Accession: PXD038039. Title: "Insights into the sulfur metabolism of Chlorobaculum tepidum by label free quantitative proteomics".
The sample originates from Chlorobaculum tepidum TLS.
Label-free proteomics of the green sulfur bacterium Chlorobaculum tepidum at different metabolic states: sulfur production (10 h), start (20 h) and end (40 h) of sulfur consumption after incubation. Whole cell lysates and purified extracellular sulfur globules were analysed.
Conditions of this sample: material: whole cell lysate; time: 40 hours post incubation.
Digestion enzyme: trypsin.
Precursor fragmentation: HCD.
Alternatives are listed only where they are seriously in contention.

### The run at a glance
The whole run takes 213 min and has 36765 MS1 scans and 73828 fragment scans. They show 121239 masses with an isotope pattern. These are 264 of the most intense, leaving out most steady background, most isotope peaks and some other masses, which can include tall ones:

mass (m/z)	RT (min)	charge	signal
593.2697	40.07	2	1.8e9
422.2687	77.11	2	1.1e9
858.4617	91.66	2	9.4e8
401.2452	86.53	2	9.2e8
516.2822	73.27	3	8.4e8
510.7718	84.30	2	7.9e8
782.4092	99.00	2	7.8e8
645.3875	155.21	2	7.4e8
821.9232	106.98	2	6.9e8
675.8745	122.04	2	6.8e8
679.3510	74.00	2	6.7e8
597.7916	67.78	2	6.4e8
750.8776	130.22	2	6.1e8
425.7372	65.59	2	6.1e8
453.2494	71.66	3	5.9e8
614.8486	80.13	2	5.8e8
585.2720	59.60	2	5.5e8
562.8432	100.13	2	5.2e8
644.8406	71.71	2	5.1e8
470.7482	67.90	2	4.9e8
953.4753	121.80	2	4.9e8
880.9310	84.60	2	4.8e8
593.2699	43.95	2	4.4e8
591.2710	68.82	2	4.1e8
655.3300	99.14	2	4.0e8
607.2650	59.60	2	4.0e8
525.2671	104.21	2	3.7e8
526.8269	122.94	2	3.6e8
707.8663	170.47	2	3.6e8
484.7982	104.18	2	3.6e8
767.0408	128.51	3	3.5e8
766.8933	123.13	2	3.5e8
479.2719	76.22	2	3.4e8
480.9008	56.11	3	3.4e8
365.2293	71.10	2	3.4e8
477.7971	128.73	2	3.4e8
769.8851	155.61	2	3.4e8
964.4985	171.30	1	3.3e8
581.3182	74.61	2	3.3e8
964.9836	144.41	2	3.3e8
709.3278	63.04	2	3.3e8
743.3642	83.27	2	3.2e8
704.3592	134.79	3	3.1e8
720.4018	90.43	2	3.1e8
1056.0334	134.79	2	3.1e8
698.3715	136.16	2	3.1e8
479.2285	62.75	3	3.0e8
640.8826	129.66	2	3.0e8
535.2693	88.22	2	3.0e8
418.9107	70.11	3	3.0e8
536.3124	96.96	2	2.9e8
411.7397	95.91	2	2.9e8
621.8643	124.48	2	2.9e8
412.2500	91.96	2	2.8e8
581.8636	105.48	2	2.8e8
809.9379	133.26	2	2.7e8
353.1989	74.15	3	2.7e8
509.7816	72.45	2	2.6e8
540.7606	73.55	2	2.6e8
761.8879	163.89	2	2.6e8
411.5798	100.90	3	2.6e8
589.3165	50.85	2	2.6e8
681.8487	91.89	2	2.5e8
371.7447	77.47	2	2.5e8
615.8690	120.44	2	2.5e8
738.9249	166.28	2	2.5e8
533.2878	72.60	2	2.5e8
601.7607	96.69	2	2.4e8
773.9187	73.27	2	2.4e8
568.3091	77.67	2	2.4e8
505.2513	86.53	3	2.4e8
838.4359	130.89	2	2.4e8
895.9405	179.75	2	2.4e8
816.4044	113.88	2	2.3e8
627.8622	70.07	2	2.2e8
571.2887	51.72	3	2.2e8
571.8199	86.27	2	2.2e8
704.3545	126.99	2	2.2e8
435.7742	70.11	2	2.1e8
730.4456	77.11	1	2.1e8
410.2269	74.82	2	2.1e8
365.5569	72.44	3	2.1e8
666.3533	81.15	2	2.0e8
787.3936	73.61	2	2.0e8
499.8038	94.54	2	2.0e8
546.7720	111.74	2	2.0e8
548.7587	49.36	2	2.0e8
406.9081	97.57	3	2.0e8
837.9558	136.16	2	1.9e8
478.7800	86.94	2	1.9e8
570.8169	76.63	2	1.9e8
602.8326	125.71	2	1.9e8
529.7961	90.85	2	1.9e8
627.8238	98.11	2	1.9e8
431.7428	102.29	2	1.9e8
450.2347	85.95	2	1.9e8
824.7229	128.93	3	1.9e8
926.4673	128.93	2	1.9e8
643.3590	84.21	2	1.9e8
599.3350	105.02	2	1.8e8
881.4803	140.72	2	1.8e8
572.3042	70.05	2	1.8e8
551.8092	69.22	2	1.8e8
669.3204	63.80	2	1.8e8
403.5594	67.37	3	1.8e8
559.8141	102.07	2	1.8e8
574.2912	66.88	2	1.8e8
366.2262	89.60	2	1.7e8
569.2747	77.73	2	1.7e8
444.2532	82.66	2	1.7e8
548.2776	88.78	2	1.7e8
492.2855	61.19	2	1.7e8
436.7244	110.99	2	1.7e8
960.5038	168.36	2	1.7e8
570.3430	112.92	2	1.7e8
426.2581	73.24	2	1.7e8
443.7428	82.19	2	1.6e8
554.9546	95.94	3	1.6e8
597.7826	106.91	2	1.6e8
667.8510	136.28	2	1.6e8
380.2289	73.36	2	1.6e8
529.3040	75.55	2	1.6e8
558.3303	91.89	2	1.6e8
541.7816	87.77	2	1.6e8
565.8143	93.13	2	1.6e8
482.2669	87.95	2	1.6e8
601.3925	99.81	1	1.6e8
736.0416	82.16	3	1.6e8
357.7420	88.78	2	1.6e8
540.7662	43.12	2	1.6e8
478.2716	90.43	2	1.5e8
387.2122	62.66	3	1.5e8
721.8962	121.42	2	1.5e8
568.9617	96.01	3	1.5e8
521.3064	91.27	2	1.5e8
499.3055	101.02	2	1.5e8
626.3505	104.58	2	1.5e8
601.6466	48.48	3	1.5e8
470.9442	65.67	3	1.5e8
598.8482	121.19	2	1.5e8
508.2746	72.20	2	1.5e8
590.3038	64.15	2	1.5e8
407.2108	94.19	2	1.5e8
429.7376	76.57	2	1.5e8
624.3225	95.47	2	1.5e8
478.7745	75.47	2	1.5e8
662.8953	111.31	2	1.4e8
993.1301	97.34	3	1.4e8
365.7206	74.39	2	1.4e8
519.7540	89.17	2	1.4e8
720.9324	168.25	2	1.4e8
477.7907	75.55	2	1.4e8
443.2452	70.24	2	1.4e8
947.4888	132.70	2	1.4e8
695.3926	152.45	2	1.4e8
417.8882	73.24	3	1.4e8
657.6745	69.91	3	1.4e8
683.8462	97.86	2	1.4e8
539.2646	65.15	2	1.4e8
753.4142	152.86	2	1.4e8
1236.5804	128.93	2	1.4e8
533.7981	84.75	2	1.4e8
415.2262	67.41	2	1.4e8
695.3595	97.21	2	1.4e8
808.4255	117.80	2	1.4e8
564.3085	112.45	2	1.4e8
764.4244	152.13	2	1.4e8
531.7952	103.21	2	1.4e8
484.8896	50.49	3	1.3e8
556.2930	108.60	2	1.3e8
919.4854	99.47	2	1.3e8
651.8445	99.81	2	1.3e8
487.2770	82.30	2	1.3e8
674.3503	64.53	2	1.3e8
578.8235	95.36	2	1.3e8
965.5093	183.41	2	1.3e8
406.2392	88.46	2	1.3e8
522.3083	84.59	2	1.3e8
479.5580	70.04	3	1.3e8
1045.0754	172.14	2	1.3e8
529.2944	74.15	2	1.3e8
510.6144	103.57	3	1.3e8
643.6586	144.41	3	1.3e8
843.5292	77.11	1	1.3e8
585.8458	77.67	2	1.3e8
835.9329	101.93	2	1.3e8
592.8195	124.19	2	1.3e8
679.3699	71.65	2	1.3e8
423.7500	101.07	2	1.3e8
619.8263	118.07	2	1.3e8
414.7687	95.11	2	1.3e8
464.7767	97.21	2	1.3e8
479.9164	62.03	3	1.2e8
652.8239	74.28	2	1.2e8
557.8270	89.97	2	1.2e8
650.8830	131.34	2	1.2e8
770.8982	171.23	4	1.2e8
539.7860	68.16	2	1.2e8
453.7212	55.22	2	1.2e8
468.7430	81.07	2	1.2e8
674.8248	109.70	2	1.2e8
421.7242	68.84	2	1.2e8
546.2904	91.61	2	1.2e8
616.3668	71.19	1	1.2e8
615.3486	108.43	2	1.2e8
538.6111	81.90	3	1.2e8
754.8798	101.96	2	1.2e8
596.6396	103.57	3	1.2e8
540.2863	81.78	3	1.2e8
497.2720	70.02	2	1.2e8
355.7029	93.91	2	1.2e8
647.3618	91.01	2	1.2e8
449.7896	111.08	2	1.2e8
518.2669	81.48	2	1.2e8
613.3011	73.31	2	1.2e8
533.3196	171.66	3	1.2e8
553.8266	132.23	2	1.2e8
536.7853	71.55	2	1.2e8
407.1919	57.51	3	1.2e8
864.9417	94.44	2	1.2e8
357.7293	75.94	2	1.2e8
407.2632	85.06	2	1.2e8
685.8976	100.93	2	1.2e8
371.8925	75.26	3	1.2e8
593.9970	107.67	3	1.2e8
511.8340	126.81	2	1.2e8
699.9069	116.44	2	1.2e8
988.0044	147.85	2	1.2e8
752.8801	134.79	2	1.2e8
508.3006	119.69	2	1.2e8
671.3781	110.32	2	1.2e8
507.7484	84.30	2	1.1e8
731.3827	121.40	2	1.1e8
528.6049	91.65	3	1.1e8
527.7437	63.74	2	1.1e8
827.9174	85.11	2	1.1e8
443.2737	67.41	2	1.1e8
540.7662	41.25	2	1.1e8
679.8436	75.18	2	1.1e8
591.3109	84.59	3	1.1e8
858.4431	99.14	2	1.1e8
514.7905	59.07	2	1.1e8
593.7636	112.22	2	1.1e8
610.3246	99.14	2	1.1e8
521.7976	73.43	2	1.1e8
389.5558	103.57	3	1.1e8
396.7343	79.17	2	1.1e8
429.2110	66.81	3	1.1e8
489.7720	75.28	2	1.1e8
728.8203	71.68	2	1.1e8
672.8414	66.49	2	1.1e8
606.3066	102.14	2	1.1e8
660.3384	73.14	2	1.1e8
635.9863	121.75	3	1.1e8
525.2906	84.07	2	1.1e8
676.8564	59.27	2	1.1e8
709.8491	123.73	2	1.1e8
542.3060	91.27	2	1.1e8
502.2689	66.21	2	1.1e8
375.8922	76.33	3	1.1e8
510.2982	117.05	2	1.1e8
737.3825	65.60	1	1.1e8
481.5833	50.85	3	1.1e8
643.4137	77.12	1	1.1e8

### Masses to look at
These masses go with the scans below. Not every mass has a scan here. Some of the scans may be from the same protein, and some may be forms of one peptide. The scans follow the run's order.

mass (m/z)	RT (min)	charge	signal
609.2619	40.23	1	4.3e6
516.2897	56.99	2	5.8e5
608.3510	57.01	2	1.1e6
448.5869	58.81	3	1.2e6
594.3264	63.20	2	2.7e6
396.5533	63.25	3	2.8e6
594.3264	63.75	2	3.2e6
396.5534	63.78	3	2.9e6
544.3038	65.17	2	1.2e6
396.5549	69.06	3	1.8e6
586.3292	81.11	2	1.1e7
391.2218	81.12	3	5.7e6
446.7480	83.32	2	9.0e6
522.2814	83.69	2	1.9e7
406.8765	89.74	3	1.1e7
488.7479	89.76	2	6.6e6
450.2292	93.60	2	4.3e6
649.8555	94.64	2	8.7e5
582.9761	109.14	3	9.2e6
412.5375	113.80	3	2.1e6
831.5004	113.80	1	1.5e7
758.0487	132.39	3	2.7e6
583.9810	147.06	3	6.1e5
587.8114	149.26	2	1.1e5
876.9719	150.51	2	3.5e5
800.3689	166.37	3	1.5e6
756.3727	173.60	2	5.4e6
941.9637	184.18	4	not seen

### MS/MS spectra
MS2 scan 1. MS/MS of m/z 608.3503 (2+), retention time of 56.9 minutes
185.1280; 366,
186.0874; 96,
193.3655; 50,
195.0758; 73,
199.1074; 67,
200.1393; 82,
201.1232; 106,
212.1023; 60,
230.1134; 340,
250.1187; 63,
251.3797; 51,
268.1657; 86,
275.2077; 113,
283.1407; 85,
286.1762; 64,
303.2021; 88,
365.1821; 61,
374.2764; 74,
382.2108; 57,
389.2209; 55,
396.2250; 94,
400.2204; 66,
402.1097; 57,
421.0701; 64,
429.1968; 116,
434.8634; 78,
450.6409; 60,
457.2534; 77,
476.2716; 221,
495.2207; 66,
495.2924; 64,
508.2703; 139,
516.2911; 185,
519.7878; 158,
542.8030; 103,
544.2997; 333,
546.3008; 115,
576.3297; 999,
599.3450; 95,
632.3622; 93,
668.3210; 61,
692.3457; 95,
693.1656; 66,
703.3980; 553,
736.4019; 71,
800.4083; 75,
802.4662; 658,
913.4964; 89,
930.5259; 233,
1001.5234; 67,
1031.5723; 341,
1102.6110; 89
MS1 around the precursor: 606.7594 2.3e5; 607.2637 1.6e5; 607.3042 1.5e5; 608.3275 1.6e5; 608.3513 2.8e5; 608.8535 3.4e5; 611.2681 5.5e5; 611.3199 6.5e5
Assigned peaks: 185.13 b2, 212.10 int. TQ-H2O, 230.11 int. TQ, 268.17 b3-H2O, 275.21 y2, 286.18 b3, 374.28 y3, 396.23 b4-H2O, 400.22 int. ATQV, 429.20 int. VAEE, 457.25 y8-NH3++, 495.29 b5-H2O, 516.29 y9++, 542.80 y10-H2O++, 599.35 precursor-H2O++, 632.36 y5, 703.40 y6, 802.47 y7, 913.50 y8-NH3, 930.53 y8, 1031.57 y9, 1102.61 y10
Interpretation: LATQVAEEVKK
Confidence: 0.99
Alternative assignments: none
From: ATPase, ParA family (CT1852, Q8KBD6)

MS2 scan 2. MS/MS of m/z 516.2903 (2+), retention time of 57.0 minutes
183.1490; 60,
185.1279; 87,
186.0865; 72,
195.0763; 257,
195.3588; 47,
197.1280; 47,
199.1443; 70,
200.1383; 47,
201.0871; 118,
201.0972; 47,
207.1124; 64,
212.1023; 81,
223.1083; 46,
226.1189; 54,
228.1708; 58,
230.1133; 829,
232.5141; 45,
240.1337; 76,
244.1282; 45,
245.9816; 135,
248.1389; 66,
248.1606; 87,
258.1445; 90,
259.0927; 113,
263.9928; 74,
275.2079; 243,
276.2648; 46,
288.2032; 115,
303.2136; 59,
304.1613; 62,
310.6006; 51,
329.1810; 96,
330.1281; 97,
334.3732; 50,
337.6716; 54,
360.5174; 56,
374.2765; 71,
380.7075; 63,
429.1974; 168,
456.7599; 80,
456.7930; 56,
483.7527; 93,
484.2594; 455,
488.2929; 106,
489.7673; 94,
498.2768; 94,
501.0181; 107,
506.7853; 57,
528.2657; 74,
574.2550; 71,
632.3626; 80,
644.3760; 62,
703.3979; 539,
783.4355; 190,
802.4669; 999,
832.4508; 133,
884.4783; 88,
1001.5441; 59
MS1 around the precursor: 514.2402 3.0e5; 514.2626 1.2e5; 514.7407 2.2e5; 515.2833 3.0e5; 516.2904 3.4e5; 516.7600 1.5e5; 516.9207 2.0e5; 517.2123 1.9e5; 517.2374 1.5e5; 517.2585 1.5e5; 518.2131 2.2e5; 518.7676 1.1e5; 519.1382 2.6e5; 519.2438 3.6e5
Against scan 1, the neutral mass is about 184.12 Da lighter. The two peak together, so the shorter may have broken off the longer in the ion source. Shared peaks include scan 1's y2, y3, y5, y6 and y7.
Assigned peaks: 201.09 int. AE, 212.10 b2-H2O, 228.17 int. VK, 230.11 b2, 259.09 int. EE, 275.21 y2, 329.18 b3, 330.13 int. AEE, 374.28 y3, 429.20 int. VAEE, 456.76 y8-H2O++, 632.36 y5, 703.40 y6, 802.47 y7
Interpretation: TQVAEEVKK
Confidence: 0.98
Alternative assignments: none
From: ATPase, ParA family (CT1852, Q8KBD6)

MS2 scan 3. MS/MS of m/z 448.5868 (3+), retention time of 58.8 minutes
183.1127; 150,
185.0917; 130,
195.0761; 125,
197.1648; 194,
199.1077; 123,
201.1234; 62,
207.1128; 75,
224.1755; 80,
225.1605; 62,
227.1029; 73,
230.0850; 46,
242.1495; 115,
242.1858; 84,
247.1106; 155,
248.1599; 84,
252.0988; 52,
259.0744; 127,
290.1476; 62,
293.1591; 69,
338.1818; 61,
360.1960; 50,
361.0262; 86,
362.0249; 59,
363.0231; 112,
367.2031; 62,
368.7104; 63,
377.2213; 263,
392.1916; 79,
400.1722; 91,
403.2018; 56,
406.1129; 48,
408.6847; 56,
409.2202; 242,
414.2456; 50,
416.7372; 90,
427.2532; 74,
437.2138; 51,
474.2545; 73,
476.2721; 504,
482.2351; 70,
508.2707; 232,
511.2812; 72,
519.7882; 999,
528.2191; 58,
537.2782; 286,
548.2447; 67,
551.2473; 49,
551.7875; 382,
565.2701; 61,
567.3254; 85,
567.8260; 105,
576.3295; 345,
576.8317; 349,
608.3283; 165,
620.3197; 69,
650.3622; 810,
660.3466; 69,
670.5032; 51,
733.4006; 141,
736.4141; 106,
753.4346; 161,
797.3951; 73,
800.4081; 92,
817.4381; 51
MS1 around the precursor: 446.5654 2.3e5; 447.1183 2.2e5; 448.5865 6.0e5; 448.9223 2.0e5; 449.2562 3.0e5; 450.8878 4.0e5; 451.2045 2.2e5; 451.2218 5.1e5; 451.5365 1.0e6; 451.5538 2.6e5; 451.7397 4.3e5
Assigned peaks: 224.18 b2-H2O, 225.16 b2-NH3, 242.19 b2, 377.22 y6-CH4SO++, 409.22 y6++, 427.25 precursor-CH4SO+++, 476.27 y8-CH4SO++, 508.27 y8++, 519.79 y9-CH4SO++, 551.79 y9++, 576.33 y10-CH4SO++, 576.83 y10-CH4SO++ 13C, 608.33 y10++, 753.43 y6-CH4SO, 800.41 y6-NH3, 817.44 y6
Interpretation: KLSPTPEM[+15.9949]IRR
Confidence: 0.90
Alternative assignments: none
From: P840 reaction center 17 kDa protein (pscD, Q8KEP5)

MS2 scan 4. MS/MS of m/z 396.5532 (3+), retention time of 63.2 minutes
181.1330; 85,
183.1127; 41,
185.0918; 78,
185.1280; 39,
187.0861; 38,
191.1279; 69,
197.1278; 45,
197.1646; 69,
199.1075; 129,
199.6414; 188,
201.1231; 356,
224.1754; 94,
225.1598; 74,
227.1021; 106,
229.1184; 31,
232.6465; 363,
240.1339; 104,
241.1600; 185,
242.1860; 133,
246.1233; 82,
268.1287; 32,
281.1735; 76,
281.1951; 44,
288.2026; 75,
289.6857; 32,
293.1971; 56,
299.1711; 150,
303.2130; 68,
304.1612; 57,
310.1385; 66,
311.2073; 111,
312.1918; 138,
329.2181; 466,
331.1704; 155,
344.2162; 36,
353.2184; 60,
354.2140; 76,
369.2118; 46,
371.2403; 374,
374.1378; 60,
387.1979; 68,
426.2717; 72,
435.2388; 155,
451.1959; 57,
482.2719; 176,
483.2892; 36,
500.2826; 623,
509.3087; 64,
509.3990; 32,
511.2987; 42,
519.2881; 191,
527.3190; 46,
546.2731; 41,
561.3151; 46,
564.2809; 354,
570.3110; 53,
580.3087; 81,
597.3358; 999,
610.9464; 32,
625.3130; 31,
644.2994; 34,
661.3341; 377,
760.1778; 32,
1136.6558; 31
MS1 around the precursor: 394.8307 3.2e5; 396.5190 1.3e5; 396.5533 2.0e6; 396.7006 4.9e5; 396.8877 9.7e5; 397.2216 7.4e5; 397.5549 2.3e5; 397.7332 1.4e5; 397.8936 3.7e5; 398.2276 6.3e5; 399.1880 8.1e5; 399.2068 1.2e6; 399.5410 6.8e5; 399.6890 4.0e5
Against scan 3, the neutral mass is about 156.10 Da lighter. Recurring here: that scan's b2. Shifted by that mass, divided by the ion's charge: scan 3's y6 to 661.33 (y5 here), y6++ to 331.17 (y5++ here).
Assigned peaks: 224.18 b2-H2O, 225.16 b2-NH3, 242.19 b2, 288.20 y2, 299.17 y5-CH4SO++, 311.21 b3-H2O, 312.19 b3-NH3, 329.22 b3, 331.17 y5++, 371.24 y3-CH4SO, 374.14 int. PEM[+15.9949], 426.27 b4, 435.24 y3, 500.28 y4-CH4SO, 509.31 b5-H2O, 527.32 b5, 546.27 y4-H2O, 564.28 y4, 597.34 y5-CH4SO, 661.33 y5
Interpretation: KLSPTPEM[+15.9949]IR
Confidence: 0.99
Alternative assignments: none
From: P840 reaction center 17 kDa protein (pscD, Q8KEP5)

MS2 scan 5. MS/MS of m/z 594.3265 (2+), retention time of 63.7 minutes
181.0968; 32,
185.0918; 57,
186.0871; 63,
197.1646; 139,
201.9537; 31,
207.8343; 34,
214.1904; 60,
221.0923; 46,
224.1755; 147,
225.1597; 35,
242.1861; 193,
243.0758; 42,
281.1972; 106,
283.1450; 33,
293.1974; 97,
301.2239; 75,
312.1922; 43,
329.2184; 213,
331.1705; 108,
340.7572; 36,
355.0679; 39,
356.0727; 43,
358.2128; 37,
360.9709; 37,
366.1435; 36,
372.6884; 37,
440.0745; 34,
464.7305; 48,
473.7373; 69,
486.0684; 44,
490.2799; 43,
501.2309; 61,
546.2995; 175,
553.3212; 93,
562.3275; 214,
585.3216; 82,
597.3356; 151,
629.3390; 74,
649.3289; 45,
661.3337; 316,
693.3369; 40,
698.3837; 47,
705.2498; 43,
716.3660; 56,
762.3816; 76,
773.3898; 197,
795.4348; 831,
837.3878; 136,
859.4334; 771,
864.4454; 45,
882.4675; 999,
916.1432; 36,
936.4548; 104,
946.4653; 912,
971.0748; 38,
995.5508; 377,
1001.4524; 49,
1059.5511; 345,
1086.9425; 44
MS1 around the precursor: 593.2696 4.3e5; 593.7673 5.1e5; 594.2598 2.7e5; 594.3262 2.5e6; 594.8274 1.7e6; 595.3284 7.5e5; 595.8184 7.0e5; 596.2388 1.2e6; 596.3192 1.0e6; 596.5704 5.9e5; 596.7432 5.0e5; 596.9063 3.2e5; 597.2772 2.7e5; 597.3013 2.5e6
The same neutral mass as scan 4, in a different charge state. Shared peaks include that scan's b2, b3, y5 and y5++.
Assigned peaks: 185.09 int. SP, 214.19 a2, 224.18 b2-H2O, 225.16 b2-NH3, 242.19 b2, 301.22 a3, 312.19 b3-NH3, 329.22 b3, 331.17 y5++, 372.69 y6-H2O++, 464.73 y8-H2O++, 473.74 y8++, 562.33 precursor-CH4SO++, 585.32 precursor-H2O++, 597.34 y5-CH4SO, 661.33 y5, 698.38 y6-CH4SO, 762.38 y6, 795.43 y7-CH4SO, 859.43 y7, 882.47 y8-CH4SO, 946.47 y8, 995.55 y9-CH4SO, 1059.55 y9
Interpretation: KLSPTPEM[+15.9949]IR
Confidence: 0.99
Alternative assignments: none
From: P840 reaction center 17 kDa protein (pscD, Q8KEP5)

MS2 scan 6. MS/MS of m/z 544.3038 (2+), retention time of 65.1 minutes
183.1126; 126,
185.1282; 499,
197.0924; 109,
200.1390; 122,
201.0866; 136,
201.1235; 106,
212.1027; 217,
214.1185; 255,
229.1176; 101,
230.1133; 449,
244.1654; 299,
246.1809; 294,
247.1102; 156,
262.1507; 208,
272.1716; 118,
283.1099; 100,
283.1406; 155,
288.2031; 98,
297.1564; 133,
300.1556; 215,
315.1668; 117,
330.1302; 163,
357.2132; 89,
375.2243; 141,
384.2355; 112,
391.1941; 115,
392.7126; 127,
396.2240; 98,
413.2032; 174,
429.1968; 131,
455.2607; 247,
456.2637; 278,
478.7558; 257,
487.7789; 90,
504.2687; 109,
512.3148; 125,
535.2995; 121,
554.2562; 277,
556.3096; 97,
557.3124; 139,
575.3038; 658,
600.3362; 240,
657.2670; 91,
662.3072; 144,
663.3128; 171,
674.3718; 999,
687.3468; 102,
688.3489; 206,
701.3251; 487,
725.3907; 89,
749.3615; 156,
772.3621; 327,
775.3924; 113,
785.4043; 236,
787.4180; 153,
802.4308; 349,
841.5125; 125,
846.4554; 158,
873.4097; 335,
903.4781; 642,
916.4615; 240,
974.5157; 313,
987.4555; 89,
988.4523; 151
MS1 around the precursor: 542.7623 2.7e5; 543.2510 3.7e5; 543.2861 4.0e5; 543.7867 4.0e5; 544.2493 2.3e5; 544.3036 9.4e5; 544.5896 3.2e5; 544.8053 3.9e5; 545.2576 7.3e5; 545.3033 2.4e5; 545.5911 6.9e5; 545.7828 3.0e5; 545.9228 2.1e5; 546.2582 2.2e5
Compared with scan 1, this peptide measures about 128.09 Da lighter. Shared peaks include scan 1's b2. Moved by the same mass: scan 1's y3 to 246.18 (y2 here), y5 to 504.27 (y4 here), y6 to 575.30 (y5 here), y7 to 674.37 (y6 here), y8 to 802.43 (y7 here).
Assigned peaks: 185.13 b2, 246.18 y2, 300.16 int. VAE, 330.13 int. AEE, 357.21 y3-H2O, 375.22 y3, 392.71 y7-H2O++, 396.22 b4-H2O, 429.20 int. VAEE, 478.76 y9-H2O++, 504.27 y4, 535.30 precursor-H2O++, 575.30 y5, 674.37 y6, 785.40 y7-NH3, 802.43 y7, 903.48 y8, 974.52 y9
Interpretation: LATQVAEEVK
Confidence: 0.99
Alternative assignments: none
From: ATPase, ParA family (CT1852, Q8KBD6)
Probably mixed in: VNTAFYESR (2+, m/z 543.76): 214.12 b2, 262.15 y2, 315.17 b3, 391.19 y3, 554.26 y4, 701.33 y5, 772.36 y6, 873.41 y7, 987.46 y8

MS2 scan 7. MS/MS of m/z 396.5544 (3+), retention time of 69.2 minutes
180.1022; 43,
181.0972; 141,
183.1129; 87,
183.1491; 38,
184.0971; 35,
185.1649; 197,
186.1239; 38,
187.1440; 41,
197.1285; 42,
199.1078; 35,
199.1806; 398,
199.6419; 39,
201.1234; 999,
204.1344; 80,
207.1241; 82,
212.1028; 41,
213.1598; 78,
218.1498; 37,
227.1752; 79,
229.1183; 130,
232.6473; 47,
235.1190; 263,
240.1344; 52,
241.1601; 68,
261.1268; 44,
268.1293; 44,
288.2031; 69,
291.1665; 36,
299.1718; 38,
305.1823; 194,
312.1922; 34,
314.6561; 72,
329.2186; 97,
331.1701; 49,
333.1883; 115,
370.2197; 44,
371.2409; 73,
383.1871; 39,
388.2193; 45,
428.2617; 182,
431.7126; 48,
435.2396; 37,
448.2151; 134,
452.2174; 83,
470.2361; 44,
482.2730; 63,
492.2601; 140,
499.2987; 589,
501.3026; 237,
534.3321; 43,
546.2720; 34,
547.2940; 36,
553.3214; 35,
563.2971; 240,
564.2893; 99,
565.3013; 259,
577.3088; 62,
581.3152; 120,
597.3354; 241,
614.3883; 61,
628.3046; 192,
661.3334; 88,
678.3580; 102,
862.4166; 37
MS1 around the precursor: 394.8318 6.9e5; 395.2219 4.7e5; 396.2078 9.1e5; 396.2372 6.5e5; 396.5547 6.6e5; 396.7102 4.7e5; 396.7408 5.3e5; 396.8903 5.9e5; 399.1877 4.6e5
Assigned peaks: -
Interpretation: unidentified

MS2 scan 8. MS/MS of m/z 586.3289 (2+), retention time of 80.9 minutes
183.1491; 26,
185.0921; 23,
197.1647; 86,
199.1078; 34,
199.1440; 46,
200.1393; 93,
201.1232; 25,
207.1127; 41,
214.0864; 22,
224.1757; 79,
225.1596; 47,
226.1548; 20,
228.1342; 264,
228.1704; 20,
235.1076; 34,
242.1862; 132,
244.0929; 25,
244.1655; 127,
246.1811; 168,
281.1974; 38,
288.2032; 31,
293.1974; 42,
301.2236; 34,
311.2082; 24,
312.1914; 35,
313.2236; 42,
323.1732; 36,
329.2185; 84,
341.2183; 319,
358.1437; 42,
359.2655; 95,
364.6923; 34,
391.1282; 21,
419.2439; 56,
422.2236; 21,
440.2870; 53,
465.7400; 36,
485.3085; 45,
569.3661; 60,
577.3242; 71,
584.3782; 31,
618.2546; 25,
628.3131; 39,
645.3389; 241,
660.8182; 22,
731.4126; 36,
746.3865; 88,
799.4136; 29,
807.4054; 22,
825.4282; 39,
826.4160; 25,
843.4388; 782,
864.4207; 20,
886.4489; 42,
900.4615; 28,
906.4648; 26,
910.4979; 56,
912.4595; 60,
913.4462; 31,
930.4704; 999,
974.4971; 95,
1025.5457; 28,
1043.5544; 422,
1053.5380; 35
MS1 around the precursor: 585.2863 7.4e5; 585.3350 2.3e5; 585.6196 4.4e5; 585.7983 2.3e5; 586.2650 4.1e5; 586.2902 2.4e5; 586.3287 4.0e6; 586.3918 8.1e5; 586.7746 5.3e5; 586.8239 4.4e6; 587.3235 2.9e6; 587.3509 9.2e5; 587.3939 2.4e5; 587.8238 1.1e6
Compared with scan 4, this peptide measures about 15.99 Da lighter. The peaks in common include scan 4's b2, b3 and y2. Shifted by that mass, divided by the ion's charge: scan 4's y3 to 419.24, y5 to 645.34, y5++ to 323.17.
Assigned peaks: 185.09 int. SP, 199.11 int. PT, 201.12 int. LS, 224.18 b2-H2O, 225.16 b2-NH3, 242.19 b2, 288.20 y2, 301.22 a3, 311.21 b3-H2O, 312.19 b3-NH3, 323.17 y5++, 329.22 b3, 358.14 int. PEM, 364.69 y6-H2O++, 419.24 y3, 422.22 y7++, 465.74 y8++, 577.32 precursor-H2O++, 628.31 y5-NH3, 645.34 y5, 746.39 y6, 825.43 y7-H2O, 826.42 y7-NH3, 843.44 y7, 912.46 y8-H2O, 913.45 y8-NH3, 930.47 y8, 1025.55 y9-H2O, 1043.55 y9
Interpretation: KLSPTPEMIR
Confidence: 0.99
Alternative assignments: none
From: P840 reaction center 17 kDa protein (pscD, Q8KEP5)
Probably mixed in: VVDQM[+15.9949]VGALPK (2+, m/z 586.82): 199.14 b2, 244.17 y2, 485.31 y5, 584.38 y6, 731.41 y7, 974.50 y9

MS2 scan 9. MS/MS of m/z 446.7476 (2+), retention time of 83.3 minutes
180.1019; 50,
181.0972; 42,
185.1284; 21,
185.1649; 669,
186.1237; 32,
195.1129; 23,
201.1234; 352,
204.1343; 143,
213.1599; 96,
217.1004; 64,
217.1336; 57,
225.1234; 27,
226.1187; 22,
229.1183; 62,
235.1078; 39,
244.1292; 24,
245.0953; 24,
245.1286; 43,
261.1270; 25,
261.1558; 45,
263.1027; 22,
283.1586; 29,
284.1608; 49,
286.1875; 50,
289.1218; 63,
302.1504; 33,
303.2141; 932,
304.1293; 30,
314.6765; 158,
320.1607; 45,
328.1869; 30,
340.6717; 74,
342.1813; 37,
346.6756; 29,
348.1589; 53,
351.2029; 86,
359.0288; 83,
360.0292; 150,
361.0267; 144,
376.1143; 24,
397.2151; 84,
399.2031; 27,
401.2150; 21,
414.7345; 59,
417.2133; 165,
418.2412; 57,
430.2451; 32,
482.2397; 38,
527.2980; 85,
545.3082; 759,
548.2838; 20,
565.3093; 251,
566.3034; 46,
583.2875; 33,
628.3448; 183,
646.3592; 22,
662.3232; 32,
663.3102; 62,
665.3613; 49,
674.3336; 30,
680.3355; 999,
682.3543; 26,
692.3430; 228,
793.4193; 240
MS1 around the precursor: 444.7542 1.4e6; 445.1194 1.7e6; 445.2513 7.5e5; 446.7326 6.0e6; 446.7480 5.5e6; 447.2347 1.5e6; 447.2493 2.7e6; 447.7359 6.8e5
Assigned peaks: 185.16 a2, 201.12 int. ID-CO, 213.16 b2, 229.12 int. ID, 235.11 int. DF-CO, 244.13 int. DK, 263.10 int. DF, 283.16 y4++, 286.19 y2-NH3, 303.21 y2, 328.19 b3, 340.67 y5++, 397.22 y6++, 401.22 y3-NH3, 418.24 y3, 548.28 y4-NH3, 565.31 y4, 662.32 y5-H2O, 663.31 y5-NH3, 680.34 y5, 793.42 y6
Interpretation: VIDFDKR
Confidence: 0.98
Alternative assignments: none
From: P840 reaction center 17 kDa protein (pscD, Q8KEP5)

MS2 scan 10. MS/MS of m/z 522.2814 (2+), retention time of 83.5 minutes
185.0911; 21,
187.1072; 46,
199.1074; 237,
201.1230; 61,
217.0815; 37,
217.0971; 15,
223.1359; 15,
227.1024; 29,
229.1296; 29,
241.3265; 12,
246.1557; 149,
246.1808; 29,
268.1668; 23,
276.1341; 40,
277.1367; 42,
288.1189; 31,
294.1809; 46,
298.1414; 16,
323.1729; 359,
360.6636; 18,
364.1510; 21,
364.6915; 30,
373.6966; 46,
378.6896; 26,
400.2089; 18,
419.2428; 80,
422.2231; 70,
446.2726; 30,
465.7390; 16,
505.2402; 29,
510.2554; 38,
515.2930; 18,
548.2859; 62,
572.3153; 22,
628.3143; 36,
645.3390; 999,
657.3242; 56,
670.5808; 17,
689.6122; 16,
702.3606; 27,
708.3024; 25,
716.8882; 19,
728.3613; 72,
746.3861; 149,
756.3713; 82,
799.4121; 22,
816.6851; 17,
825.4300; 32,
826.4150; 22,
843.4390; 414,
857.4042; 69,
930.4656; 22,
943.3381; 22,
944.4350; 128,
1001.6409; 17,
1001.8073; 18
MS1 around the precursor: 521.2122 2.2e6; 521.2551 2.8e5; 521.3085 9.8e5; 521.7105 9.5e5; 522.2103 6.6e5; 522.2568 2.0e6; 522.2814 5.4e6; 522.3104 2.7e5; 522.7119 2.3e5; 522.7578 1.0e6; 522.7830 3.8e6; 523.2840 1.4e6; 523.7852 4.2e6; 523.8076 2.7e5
Against scan 8, the neutral mass is about 128.10 Da lighter. The peaks in common include scan 8's y3, y5, y5++, y6, y7, y7++, y8 and y8++. Shifted by that mass: scan 8's b3 to 201.12 (b2 here).
Assigned peaks: 185.09 int. SP, 199.11 int. PT, 201.12 b2, 227.10 int. PE, 323.17 y5++, 364.69 y6-H2O++, 373.70 y6++, 419.24 y3, 422.22 y7++, 465.74 y8++, 548.29 y4, 628.31 y5-NH3, 645.34 y5, 746.39 y6, 825.43 y7-H2O, 826.42 y7-NH3, 843.44 y7, 930.47 y8
Interpretation: LSPTPEMIR
Confidence: 0.99
Alternative assignments: none
From: P840 reaction center 17 kDa protein (pscD, Q8KEP5)

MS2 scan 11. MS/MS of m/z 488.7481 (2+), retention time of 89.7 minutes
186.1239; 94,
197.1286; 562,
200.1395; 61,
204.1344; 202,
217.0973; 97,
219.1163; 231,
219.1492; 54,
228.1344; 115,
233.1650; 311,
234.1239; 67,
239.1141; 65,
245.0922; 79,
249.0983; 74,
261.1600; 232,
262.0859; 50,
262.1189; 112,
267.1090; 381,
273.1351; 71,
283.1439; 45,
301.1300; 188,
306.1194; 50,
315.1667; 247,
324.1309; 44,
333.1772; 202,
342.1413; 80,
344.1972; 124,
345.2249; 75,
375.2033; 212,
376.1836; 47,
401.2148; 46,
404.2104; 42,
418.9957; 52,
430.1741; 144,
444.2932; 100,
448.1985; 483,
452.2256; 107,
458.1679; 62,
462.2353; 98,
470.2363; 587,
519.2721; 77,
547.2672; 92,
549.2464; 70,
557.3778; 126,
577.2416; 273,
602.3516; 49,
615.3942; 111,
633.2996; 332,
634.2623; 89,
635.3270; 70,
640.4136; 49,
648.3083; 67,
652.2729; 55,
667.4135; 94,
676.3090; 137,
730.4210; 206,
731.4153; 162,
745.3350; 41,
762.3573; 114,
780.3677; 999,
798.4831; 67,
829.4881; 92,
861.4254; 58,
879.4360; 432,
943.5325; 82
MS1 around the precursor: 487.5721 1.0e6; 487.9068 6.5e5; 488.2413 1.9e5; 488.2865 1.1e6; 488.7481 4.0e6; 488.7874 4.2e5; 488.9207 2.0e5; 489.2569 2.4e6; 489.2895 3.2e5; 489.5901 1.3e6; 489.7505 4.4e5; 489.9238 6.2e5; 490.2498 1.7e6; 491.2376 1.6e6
Assigned peaks: 186.12 y2-H2O, 197.13 b2, 204.13 y2, 239.11 int. HE-CO, 249.10 int. HE-H2O, 267.11 int. HE, 273.14 int. YH-CO, 301.13 int. YH, 306.12 int. HEG-H2O, 315.17 y3-H2O, 324.13 int. HEG, 333.18 y3, 344.20 b3, 430.17 int. YHE, 448.20 int. FYH, 452.23 y4-H2O, 470.24 y4, 547.27 int. VFYH, 577.24 int. FYHE, 633.30 y5, 762.36 y6-H2O, 780.37 y6, 861.43 y7-H2O, 879.44 y7
Interpretation: PVFYHEGK
Confidence: 0.99
Alternative assignments: none
From: P840 reaction center 17 kDa protein (pscD, Q8KEP5)

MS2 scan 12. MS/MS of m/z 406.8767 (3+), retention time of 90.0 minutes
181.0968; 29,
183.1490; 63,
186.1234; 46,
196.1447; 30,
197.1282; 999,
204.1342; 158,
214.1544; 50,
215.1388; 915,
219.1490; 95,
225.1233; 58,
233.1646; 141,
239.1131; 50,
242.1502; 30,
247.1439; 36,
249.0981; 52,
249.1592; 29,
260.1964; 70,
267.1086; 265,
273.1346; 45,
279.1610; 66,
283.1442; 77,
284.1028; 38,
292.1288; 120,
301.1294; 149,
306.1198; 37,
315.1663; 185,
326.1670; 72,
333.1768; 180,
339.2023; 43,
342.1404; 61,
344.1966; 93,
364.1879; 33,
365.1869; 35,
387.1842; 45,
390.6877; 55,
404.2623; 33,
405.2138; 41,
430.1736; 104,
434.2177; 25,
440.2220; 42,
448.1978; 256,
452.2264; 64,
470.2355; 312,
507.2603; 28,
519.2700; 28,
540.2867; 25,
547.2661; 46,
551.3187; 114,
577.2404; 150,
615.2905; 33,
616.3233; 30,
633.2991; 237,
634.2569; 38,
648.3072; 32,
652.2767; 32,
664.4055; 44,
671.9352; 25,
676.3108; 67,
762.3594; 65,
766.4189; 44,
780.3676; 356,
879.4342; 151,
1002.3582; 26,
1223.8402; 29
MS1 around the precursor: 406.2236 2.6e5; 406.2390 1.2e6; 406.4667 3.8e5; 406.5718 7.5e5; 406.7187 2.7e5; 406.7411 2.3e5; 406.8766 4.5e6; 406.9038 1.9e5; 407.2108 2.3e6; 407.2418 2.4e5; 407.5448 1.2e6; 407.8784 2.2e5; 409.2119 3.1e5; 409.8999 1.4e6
Relative to scan 11, the neutral mass is about 242.13 Da heavier. The two peak together, so the shorter may have broken off the longer in the ion source. Shared peaks include scan 11's y2, y3, y4, y5, y6 and y7.
Assigned peaks: 186.12 y2-H2O, 197.13 int. PV, 204.13 y2, 215.14 a2, 219.15 int. VF-CO, 225.12 b2-H2O, 239.11 int. HE-CO, 247.14 int. VF, 249.10 int. HE-H2O, 267.11 int. HE, 273.13 int. YH-CO, 301.13 int. YH, 315.17 y3-H2O, 326.17 y8+++, 333.18 y3, 344.20 int. PVF, 390.69 y6++, 430.17 int. YHE, 440.22 y7++, 448.20 int. FYH, 452.23 y4-H2O, 470.24 y4, 507.26 int. PVFY, 547.27 int. VFYH, 577.24 int. FYHE, 615.29 y5-H2O, 633.30 y5, 762.36 y6-H2O, 780.37 y6, 879.43 y7
Interpretation: EIPVFYHEGK
Confidence: 0.99
Alternative assignments: none
From: P840 reaction center 17 kDa protein (pscD, Q8KEP5)

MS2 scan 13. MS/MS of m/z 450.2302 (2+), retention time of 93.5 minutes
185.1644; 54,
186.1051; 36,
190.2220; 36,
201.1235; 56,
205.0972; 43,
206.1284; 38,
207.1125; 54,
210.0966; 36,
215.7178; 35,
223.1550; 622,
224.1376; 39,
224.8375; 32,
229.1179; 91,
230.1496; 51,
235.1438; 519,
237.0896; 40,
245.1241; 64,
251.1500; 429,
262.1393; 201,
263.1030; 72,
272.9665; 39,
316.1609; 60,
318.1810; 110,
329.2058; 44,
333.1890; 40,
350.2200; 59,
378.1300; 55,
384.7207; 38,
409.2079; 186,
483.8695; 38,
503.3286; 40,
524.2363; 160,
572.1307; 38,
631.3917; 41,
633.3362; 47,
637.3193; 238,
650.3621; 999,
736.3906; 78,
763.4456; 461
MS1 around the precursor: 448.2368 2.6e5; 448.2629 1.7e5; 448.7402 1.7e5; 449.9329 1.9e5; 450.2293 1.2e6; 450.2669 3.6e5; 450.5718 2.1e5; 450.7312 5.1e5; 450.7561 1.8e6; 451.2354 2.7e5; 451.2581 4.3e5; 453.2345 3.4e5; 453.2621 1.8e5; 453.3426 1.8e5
Assigned peaks: 235.14 a2, 262.14 y2, 378.13 int. DFD, 409.21 y3, 524.24 y4, 637.32 y5, 736.39 y6
Interpretation: YVIDFDK
Confidence: 0.99
Alternative assignments: none
From: P840 reaction center 17 kDa protein (pscD, Q8KEP5)

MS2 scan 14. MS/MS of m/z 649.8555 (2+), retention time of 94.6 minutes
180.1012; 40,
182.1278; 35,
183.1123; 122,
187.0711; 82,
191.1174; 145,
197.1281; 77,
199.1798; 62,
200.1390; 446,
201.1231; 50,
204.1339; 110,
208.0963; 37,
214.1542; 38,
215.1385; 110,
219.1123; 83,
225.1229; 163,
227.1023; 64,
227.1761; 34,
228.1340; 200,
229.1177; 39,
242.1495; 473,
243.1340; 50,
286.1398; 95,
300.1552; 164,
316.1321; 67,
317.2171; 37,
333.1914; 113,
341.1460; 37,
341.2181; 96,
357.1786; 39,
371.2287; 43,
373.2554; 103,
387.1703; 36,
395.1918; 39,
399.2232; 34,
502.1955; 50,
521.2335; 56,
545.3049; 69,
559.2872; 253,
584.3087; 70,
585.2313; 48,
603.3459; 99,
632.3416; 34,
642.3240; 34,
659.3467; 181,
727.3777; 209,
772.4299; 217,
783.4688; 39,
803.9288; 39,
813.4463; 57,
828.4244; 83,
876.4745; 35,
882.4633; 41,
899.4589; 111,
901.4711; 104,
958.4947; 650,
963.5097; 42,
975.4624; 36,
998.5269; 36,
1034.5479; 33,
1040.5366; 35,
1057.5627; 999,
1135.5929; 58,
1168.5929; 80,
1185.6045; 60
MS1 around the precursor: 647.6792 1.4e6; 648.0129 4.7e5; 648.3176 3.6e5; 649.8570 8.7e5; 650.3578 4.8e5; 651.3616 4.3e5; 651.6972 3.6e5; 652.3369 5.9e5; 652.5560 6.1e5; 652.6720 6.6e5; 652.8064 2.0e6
Assigned peaks: 187.07 int. GE, 200.14 int. QV-CO, 214.15 a2, 215.14 int. EI-CO, 225.12 b2-NH3, 228.13 int. QV, 242.15 b2, 243.13 int. EI, 286.14 int. VGE, 300.16 int. GEI, 341.22 b3, 357.18 int. EIN, 373.26 y3, 399.22 int. VGEI, 545.30 y5, 584.31 y11-H2O++, 642.32 y6-NH3, 659.35 y6, 772.43 y7, 901.47 y8, 958.49 y9, 1040.54 y10-NH3, 1057.56 y10, 1168.59 y11-NH3
Interpretation: IQVGEINGDVVR
Confidence: 0.99
Alternative assignments: none
From: Mechanosensitive ion channel family protein (CT2016, Q8KAY4)

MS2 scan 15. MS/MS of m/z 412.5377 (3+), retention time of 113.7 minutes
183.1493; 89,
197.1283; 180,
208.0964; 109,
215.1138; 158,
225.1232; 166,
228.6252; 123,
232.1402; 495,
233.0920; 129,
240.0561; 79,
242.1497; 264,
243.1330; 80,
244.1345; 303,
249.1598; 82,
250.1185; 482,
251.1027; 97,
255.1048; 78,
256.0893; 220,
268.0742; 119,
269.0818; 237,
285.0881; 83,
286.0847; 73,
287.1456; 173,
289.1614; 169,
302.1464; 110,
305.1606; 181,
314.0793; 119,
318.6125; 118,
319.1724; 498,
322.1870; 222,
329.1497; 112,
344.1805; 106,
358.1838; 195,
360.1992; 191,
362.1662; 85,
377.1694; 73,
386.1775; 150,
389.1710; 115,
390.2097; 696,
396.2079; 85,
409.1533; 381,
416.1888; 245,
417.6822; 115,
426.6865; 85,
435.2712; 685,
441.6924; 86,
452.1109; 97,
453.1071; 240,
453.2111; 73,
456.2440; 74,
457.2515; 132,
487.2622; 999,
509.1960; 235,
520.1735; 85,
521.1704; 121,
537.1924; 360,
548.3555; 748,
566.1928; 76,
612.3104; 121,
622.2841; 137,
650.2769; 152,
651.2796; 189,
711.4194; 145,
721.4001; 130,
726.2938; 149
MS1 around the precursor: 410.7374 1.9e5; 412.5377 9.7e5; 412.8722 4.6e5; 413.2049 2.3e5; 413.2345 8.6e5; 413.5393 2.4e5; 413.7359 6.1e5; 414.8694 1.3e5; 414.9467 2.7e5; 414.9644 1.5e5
Assigned peaks: 215.11 y2-NH3, 225.12 b2-NH3, 232.14 y2, 242.15 b2, 244.13 y5++, 302.15 y3-NH3, 319.17 y3, 390.21 y4, 487.26 y5, 509.20 a4, 537.19 b4, 650.28 b5
Interpretation: LQIELVPASGR with an iron(III) ion in place of three protons (+52.911 Da) (unlocalised)
Confidence: 0.90
Alternative assignments: none
From: P840 reaction center 17 kDa protein (pscD, Q8KEP5)

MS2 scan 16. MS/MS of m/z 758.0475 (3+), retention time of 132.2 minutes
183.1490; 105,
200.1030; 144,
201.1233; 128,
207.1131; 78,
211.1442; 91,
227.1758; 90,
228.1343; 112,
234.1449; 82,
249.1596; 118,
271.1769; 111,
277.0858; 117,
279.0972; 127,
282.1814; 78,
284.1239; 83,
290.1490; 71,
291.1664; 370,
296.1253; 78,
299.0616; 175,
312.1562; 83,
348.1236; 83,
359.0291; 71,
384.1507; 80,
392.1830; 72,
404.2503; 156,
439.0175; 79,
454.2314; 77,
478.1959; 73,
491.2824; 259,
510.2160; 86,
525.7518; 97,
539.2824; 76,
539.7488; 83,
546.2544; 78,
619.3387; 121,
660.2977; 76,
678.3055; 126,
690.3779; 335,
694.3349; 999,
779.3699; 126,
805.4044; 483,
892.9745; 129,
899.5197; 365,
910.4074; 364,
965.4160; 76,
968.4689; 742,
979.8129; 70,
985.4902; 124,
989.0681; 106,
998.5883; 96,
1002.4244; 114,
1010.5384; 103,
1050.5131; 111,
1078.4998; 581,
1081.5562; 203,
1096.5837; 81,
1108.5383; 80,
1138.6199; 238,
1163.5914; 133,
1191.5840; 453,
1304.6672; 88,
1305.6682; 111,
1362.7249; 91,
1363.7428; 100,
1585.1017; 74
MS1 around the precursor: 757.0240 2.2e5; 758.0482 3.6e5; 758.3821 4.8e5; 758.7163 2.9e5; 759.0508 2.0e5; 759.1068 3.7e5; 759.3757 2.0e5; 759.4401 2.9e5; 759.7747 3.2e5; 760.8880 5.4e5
Assigned peaks: 200.10 int. AQ, 201.12 b2, 227.18 int. LL, 234.14 y2, 279.10 int. YD, 282.18 int. PAL, 291.17 y3, 312.16 b3-H2O, 392.18 int. LYD, 404.25 y4, 478.20 int. YDAQ, 491.28 y5, 510.22 int. PSHGM, 539.75 b11++, 619.34 y6, 690.38 y7, 779.37 b8, 805.40 y8, 910.41 b9, 968.47 y9, 1078.50 b11, 1081.56 y10, 1163.59 a12, 1191.58 b12, 1304.67 b13, 1305.67 b13 13C, 1362.72 y13
Interpretation: LSEAPSHGMPALLYDAQSIGSK
Confidence: 0.99
Alternative assignments: none
From: ATPase, ParA family (CT1852, Q8KBD6)

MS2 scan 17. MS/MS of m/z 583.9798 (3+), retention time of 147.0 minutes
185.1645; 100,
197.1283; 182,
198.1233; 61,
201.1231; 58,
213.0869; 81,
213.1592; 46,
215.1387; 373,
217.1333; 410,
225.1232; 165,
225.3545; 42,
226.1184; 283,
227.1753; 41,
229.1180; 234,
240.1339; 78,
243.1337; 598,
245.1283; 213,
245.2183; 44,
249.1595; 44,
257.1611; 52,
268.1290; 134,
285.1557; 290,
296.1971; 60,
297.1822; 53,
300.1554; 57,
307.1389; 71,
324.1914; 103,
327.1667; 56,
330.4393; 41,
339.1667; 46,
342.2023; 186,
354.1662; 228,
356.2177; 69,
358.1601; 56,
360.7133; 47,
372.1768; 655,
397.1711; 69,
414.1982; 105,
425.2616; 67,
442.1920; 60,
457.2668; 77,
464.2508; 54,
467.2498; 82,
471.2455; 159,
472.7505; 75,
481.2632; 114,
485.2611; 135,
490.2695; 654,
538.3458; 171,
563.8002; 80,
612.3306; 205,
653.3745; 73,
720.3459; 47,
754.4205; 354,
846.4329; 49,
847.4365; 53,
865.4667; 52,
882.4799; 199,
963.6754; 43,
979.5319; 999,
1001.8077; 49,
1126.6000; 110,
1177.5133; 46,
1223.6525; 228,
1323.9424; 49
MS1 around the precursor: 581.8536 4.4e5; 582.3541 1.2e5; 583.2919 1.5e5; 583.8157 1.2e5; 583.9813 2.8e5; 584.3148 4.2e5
Assigned peaks: 198.12 int. PQ-CO, 201.12 int. DL-CO, 215.14 int. IE-CO, 217.13 int. PF-CO, 225.12 int. IE-H2O, 226.12 int. PQ, 229.12 int. DL, 243.13 int. IE, 245.13 int. PF, 257.16 a3, 268.13 b3-NH3, 285.16 b3, 300.16 int. GIE, 327.17 int. PQT, 356.22 int. IEI, 397.17 b4-NH3, 414.20 b4, 425.26 y3, 442.19 int. PQTD, 481.26 y8-H2O++, 490.27 y8++, 538.35 y4, 563.80 y9++, 612.33 y10++, 653.37 y5, 754.42 y6, 882.48 y7, 979.53 y8, 1126.60 y9, 1223.65 y10
Interpretation: NGIEIPFPQTDLHIR
Confidence: 0.99
Alternative assignments: none
From: Mechanosensitive ion channel family protein (CT2016, Q8KAY4)

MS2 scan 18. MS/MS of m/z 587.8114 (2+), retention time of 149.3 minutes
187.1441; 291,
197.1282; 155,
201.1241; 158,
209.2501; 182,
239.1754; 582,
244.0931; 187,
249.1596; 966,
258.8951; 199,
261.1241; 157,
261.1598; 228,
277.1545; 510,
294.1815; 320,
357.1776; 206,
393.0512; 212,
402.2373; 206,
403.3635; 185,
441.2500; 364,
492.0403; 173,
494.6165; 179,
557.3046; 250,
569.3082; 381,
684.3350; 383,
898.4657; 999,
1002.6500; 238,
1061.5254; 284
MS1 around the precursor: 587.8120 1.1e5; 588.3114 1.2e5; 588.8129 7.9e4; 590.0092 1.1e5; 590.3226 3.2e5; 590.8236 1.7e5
Assigned peaks: 244.09 int. DQ, 249.16 a2, 277.15 b2, 294.18 y2, 357.18 int. LDQ, 441.25 y3, 569.31 y4, 684.34 y5, 898.47 y7, 1061.53 y8
Interpretation: IYTLDQFFK
Confidence: 0.99
Alternative assignments: none
From: P840 reaction center 17 kDa protein (pscD, Q8KEP5)

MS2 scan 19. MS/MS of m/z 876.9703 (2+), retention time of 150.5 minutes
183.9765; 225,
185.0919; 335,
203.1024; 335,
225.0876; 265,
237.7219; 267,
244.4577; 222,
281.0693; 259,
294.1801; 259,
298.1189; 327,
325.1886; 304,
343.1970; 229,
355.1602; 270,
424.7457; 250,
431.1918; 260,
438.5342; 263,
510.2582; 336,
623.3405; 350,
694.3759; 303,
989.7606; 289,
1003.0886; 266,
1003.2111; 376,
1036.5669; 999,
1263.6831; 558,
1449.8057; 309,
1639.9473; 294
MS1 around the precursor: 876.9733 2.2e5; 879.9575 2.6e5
Assigned peaks: 185.09 b2-H2O, 203.10 b2, 294.18 y2, 343.20 int. IAAS, 510.26 y4, 623.34 y5, 694.38 y6, 1036.57 y10, 1263.68 y12, 1449.81 y14
Interpretation: TTTSVNIAASIAISEFK
Confidence: 0.99
Alternative assignments: none
From: ATPase, ParA family (CT1852, Q8KBD6)

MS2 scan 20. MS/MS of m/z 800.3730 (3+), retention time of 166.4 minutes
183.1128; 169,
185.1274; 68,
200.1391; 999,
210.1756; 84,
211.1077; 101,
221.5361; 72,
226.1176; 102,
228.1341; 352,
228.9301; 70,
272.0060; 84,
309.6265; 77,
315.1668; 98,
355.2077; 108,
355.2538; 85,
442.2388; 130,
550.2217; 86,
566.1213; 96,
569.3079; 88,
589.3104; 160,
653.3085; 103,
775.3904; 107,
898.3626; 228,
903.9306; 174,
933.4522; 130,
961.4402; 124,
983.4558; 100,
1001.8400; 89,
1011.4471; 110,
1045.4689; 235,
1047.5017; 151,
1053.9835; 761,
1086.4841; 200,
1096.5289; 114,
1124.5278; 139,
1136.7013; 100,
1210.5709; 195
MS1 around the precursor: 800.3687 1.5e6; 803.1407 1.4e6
Assigned peaks: -
Interpretation: none found

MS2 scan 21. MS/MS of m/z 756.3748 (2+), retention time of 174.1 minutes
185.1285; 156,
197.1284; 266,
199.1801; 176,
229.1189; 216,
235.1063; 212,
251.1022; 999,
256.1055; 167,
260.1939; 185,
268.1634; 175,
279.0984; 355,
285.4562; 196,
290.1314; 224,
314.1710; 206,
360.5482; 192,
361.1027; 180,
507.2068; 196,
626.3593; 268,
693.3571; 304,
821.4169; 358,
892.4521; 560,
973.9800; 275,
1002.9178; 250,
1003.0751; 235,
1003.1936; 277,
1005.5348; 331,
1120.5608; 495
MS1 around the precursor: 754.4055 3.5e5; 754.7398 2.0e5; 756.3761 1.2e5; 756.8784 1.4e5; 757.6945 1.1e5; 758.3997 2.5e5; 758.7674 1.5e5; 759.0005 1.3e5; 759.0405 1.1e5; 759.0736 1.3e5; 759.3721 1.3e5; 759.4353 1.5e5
Assigned peaks: 185.13 int. LA, 229.12 int. LD, 251.10 a2, 279.10 b2, 507.21 b4, 693.36 y5, 821.42 y6, 892.45 y7, 1005.53 y8, 1120.56 y9
Interpretation: DYLDLAQEIFER
Confidence: 0.99
Alternative assignments: none
From: ATPase, ParA family (CT1852, Q8KBD6)

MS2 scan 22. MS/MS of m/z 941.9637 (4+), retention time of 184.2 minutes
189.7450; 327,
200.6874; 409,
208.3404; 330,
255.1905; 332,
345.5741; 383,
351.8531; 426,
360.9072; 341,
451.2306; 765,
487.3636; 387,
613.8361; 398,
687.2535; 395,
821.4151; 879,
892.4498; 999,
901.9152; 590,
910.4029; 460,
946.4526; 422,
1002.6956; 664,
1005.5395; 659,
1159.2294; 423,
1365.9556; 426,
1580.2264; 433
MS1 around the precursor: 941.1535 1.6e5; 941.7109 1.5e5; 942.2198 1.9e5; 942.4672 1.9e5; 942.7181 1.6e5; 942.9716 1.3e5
Relative to scan 21, the neutral mass is about 2253.09 Da heavier. Recurring here: scan 21's y6, y7 and y8.
Assigned peaks: 451.23 y3, 821.42 y6, 892.45 y7, 910.40 b9, 1005.54 y8
Interpretation: LSEAPSHGMPALLYDAQSIGSKDYLDLAQEIFER
Confidence: 0.60
Alternative assignments: none
From: ATPase, ParA family (CT1852, Q8KBD6), if the peptide is right

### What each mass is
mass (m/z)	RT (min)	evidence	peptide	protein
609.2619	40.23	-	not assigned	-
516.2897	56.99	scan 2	TQVAEEVKK	ATPase, ParA family (Q8KBD6)
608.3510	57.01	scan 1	LATQVAEEVKK	ATPase, ParA family (Q8KBD6)
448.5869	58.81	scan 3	KLSPTPEM[+15.9949]IRR	pscD
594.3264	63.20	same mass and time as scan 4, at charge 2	KLSPTPEM[+15.9949]IR	pscD
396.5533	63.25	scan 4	KLSPTPEM[+15.9949]IR	pscD
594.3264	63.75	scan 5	KLSPTPEM[+15.9949]IR	pscD
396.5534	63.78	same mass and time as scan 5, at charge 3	KLSPTPEM[+15.9949]IR	pscD
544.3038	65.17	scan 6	LATQVAEEVK	ATPase, ParA family (Q8KBD6)
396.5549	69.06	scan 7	not assigned	-
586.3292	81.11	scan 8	KLSPTPEMIR	pscD
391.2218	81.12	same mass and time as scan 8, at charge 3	KLSPTPEMIR	pscD
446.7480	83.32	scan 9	VIDFDKR	pscD
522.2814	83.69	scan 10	LSPTPEMIR	pscD
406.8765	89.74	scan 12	EIPVFYHEGK	pscD
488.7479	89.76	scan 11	PVFYHEGK	pscD
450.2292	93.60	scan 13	YVIDFDK	pscD
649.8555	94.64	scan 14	IQVGEINGDVVR	Mechanosensitive ion channel family protein (Q8KAY4)
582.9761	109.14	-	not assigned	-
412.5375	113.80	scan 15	LQIELVPASGR, carrying an iron(III) ion in place of three protons (+52.911 Da) at an undetermined site	pscD
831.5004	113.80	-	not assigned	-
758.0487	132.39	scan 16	LSEAPSHGMPALLYDAQSIGSK	ATPase, ParA family (Q8KBD6)
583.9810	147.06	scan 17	NGIEIPFPQTDLHIR	Mechanosensitive ion channel family protein (Q8KAY4)
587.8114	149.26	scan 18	IYTLDQFFK	pscD
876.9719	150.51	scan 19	TTTSVNIAASIAISEFK	ATPase, ParA family (Q8KBD6)
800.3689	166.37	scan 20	not assigned	-
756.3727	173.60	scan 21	DYLDLAQEIFER	ATPase, ParA family (Q8KBD6)
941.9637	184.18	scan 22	LSEAPSHGMPALLYDAQSIGSKDYLDLAQEIFER (uncertain)	ATPase, ParA family (Q8KBD6), if the peptide is right

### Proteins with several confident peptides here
- Scans 1, 2, 6, 16, 19 and 21: 6 peptides of ATPase, ParA family (CT1852, Q8KBD6). These scans cover residues 17-33, 193-203 and 220-253 of its 265 residues. Scan 22 may belong here too.
- Scans 3, 4, 5, 8, 9, 10, 11, 12, 13, 15 and 18: 9 peptides of P840 reaction center 17 kDa protein (pscD, Q8KEP5). These scans cover residues 47-57, 59-69, 101-108, 116-125 and 135-143 of its 143 residues.
- Scans 14 and 17: 2 peptides of Mechanosensitive ion channel family protein (CT2016, Q8KAY4). These scans cover residues 139-150 and 270-284 of its 301 residues.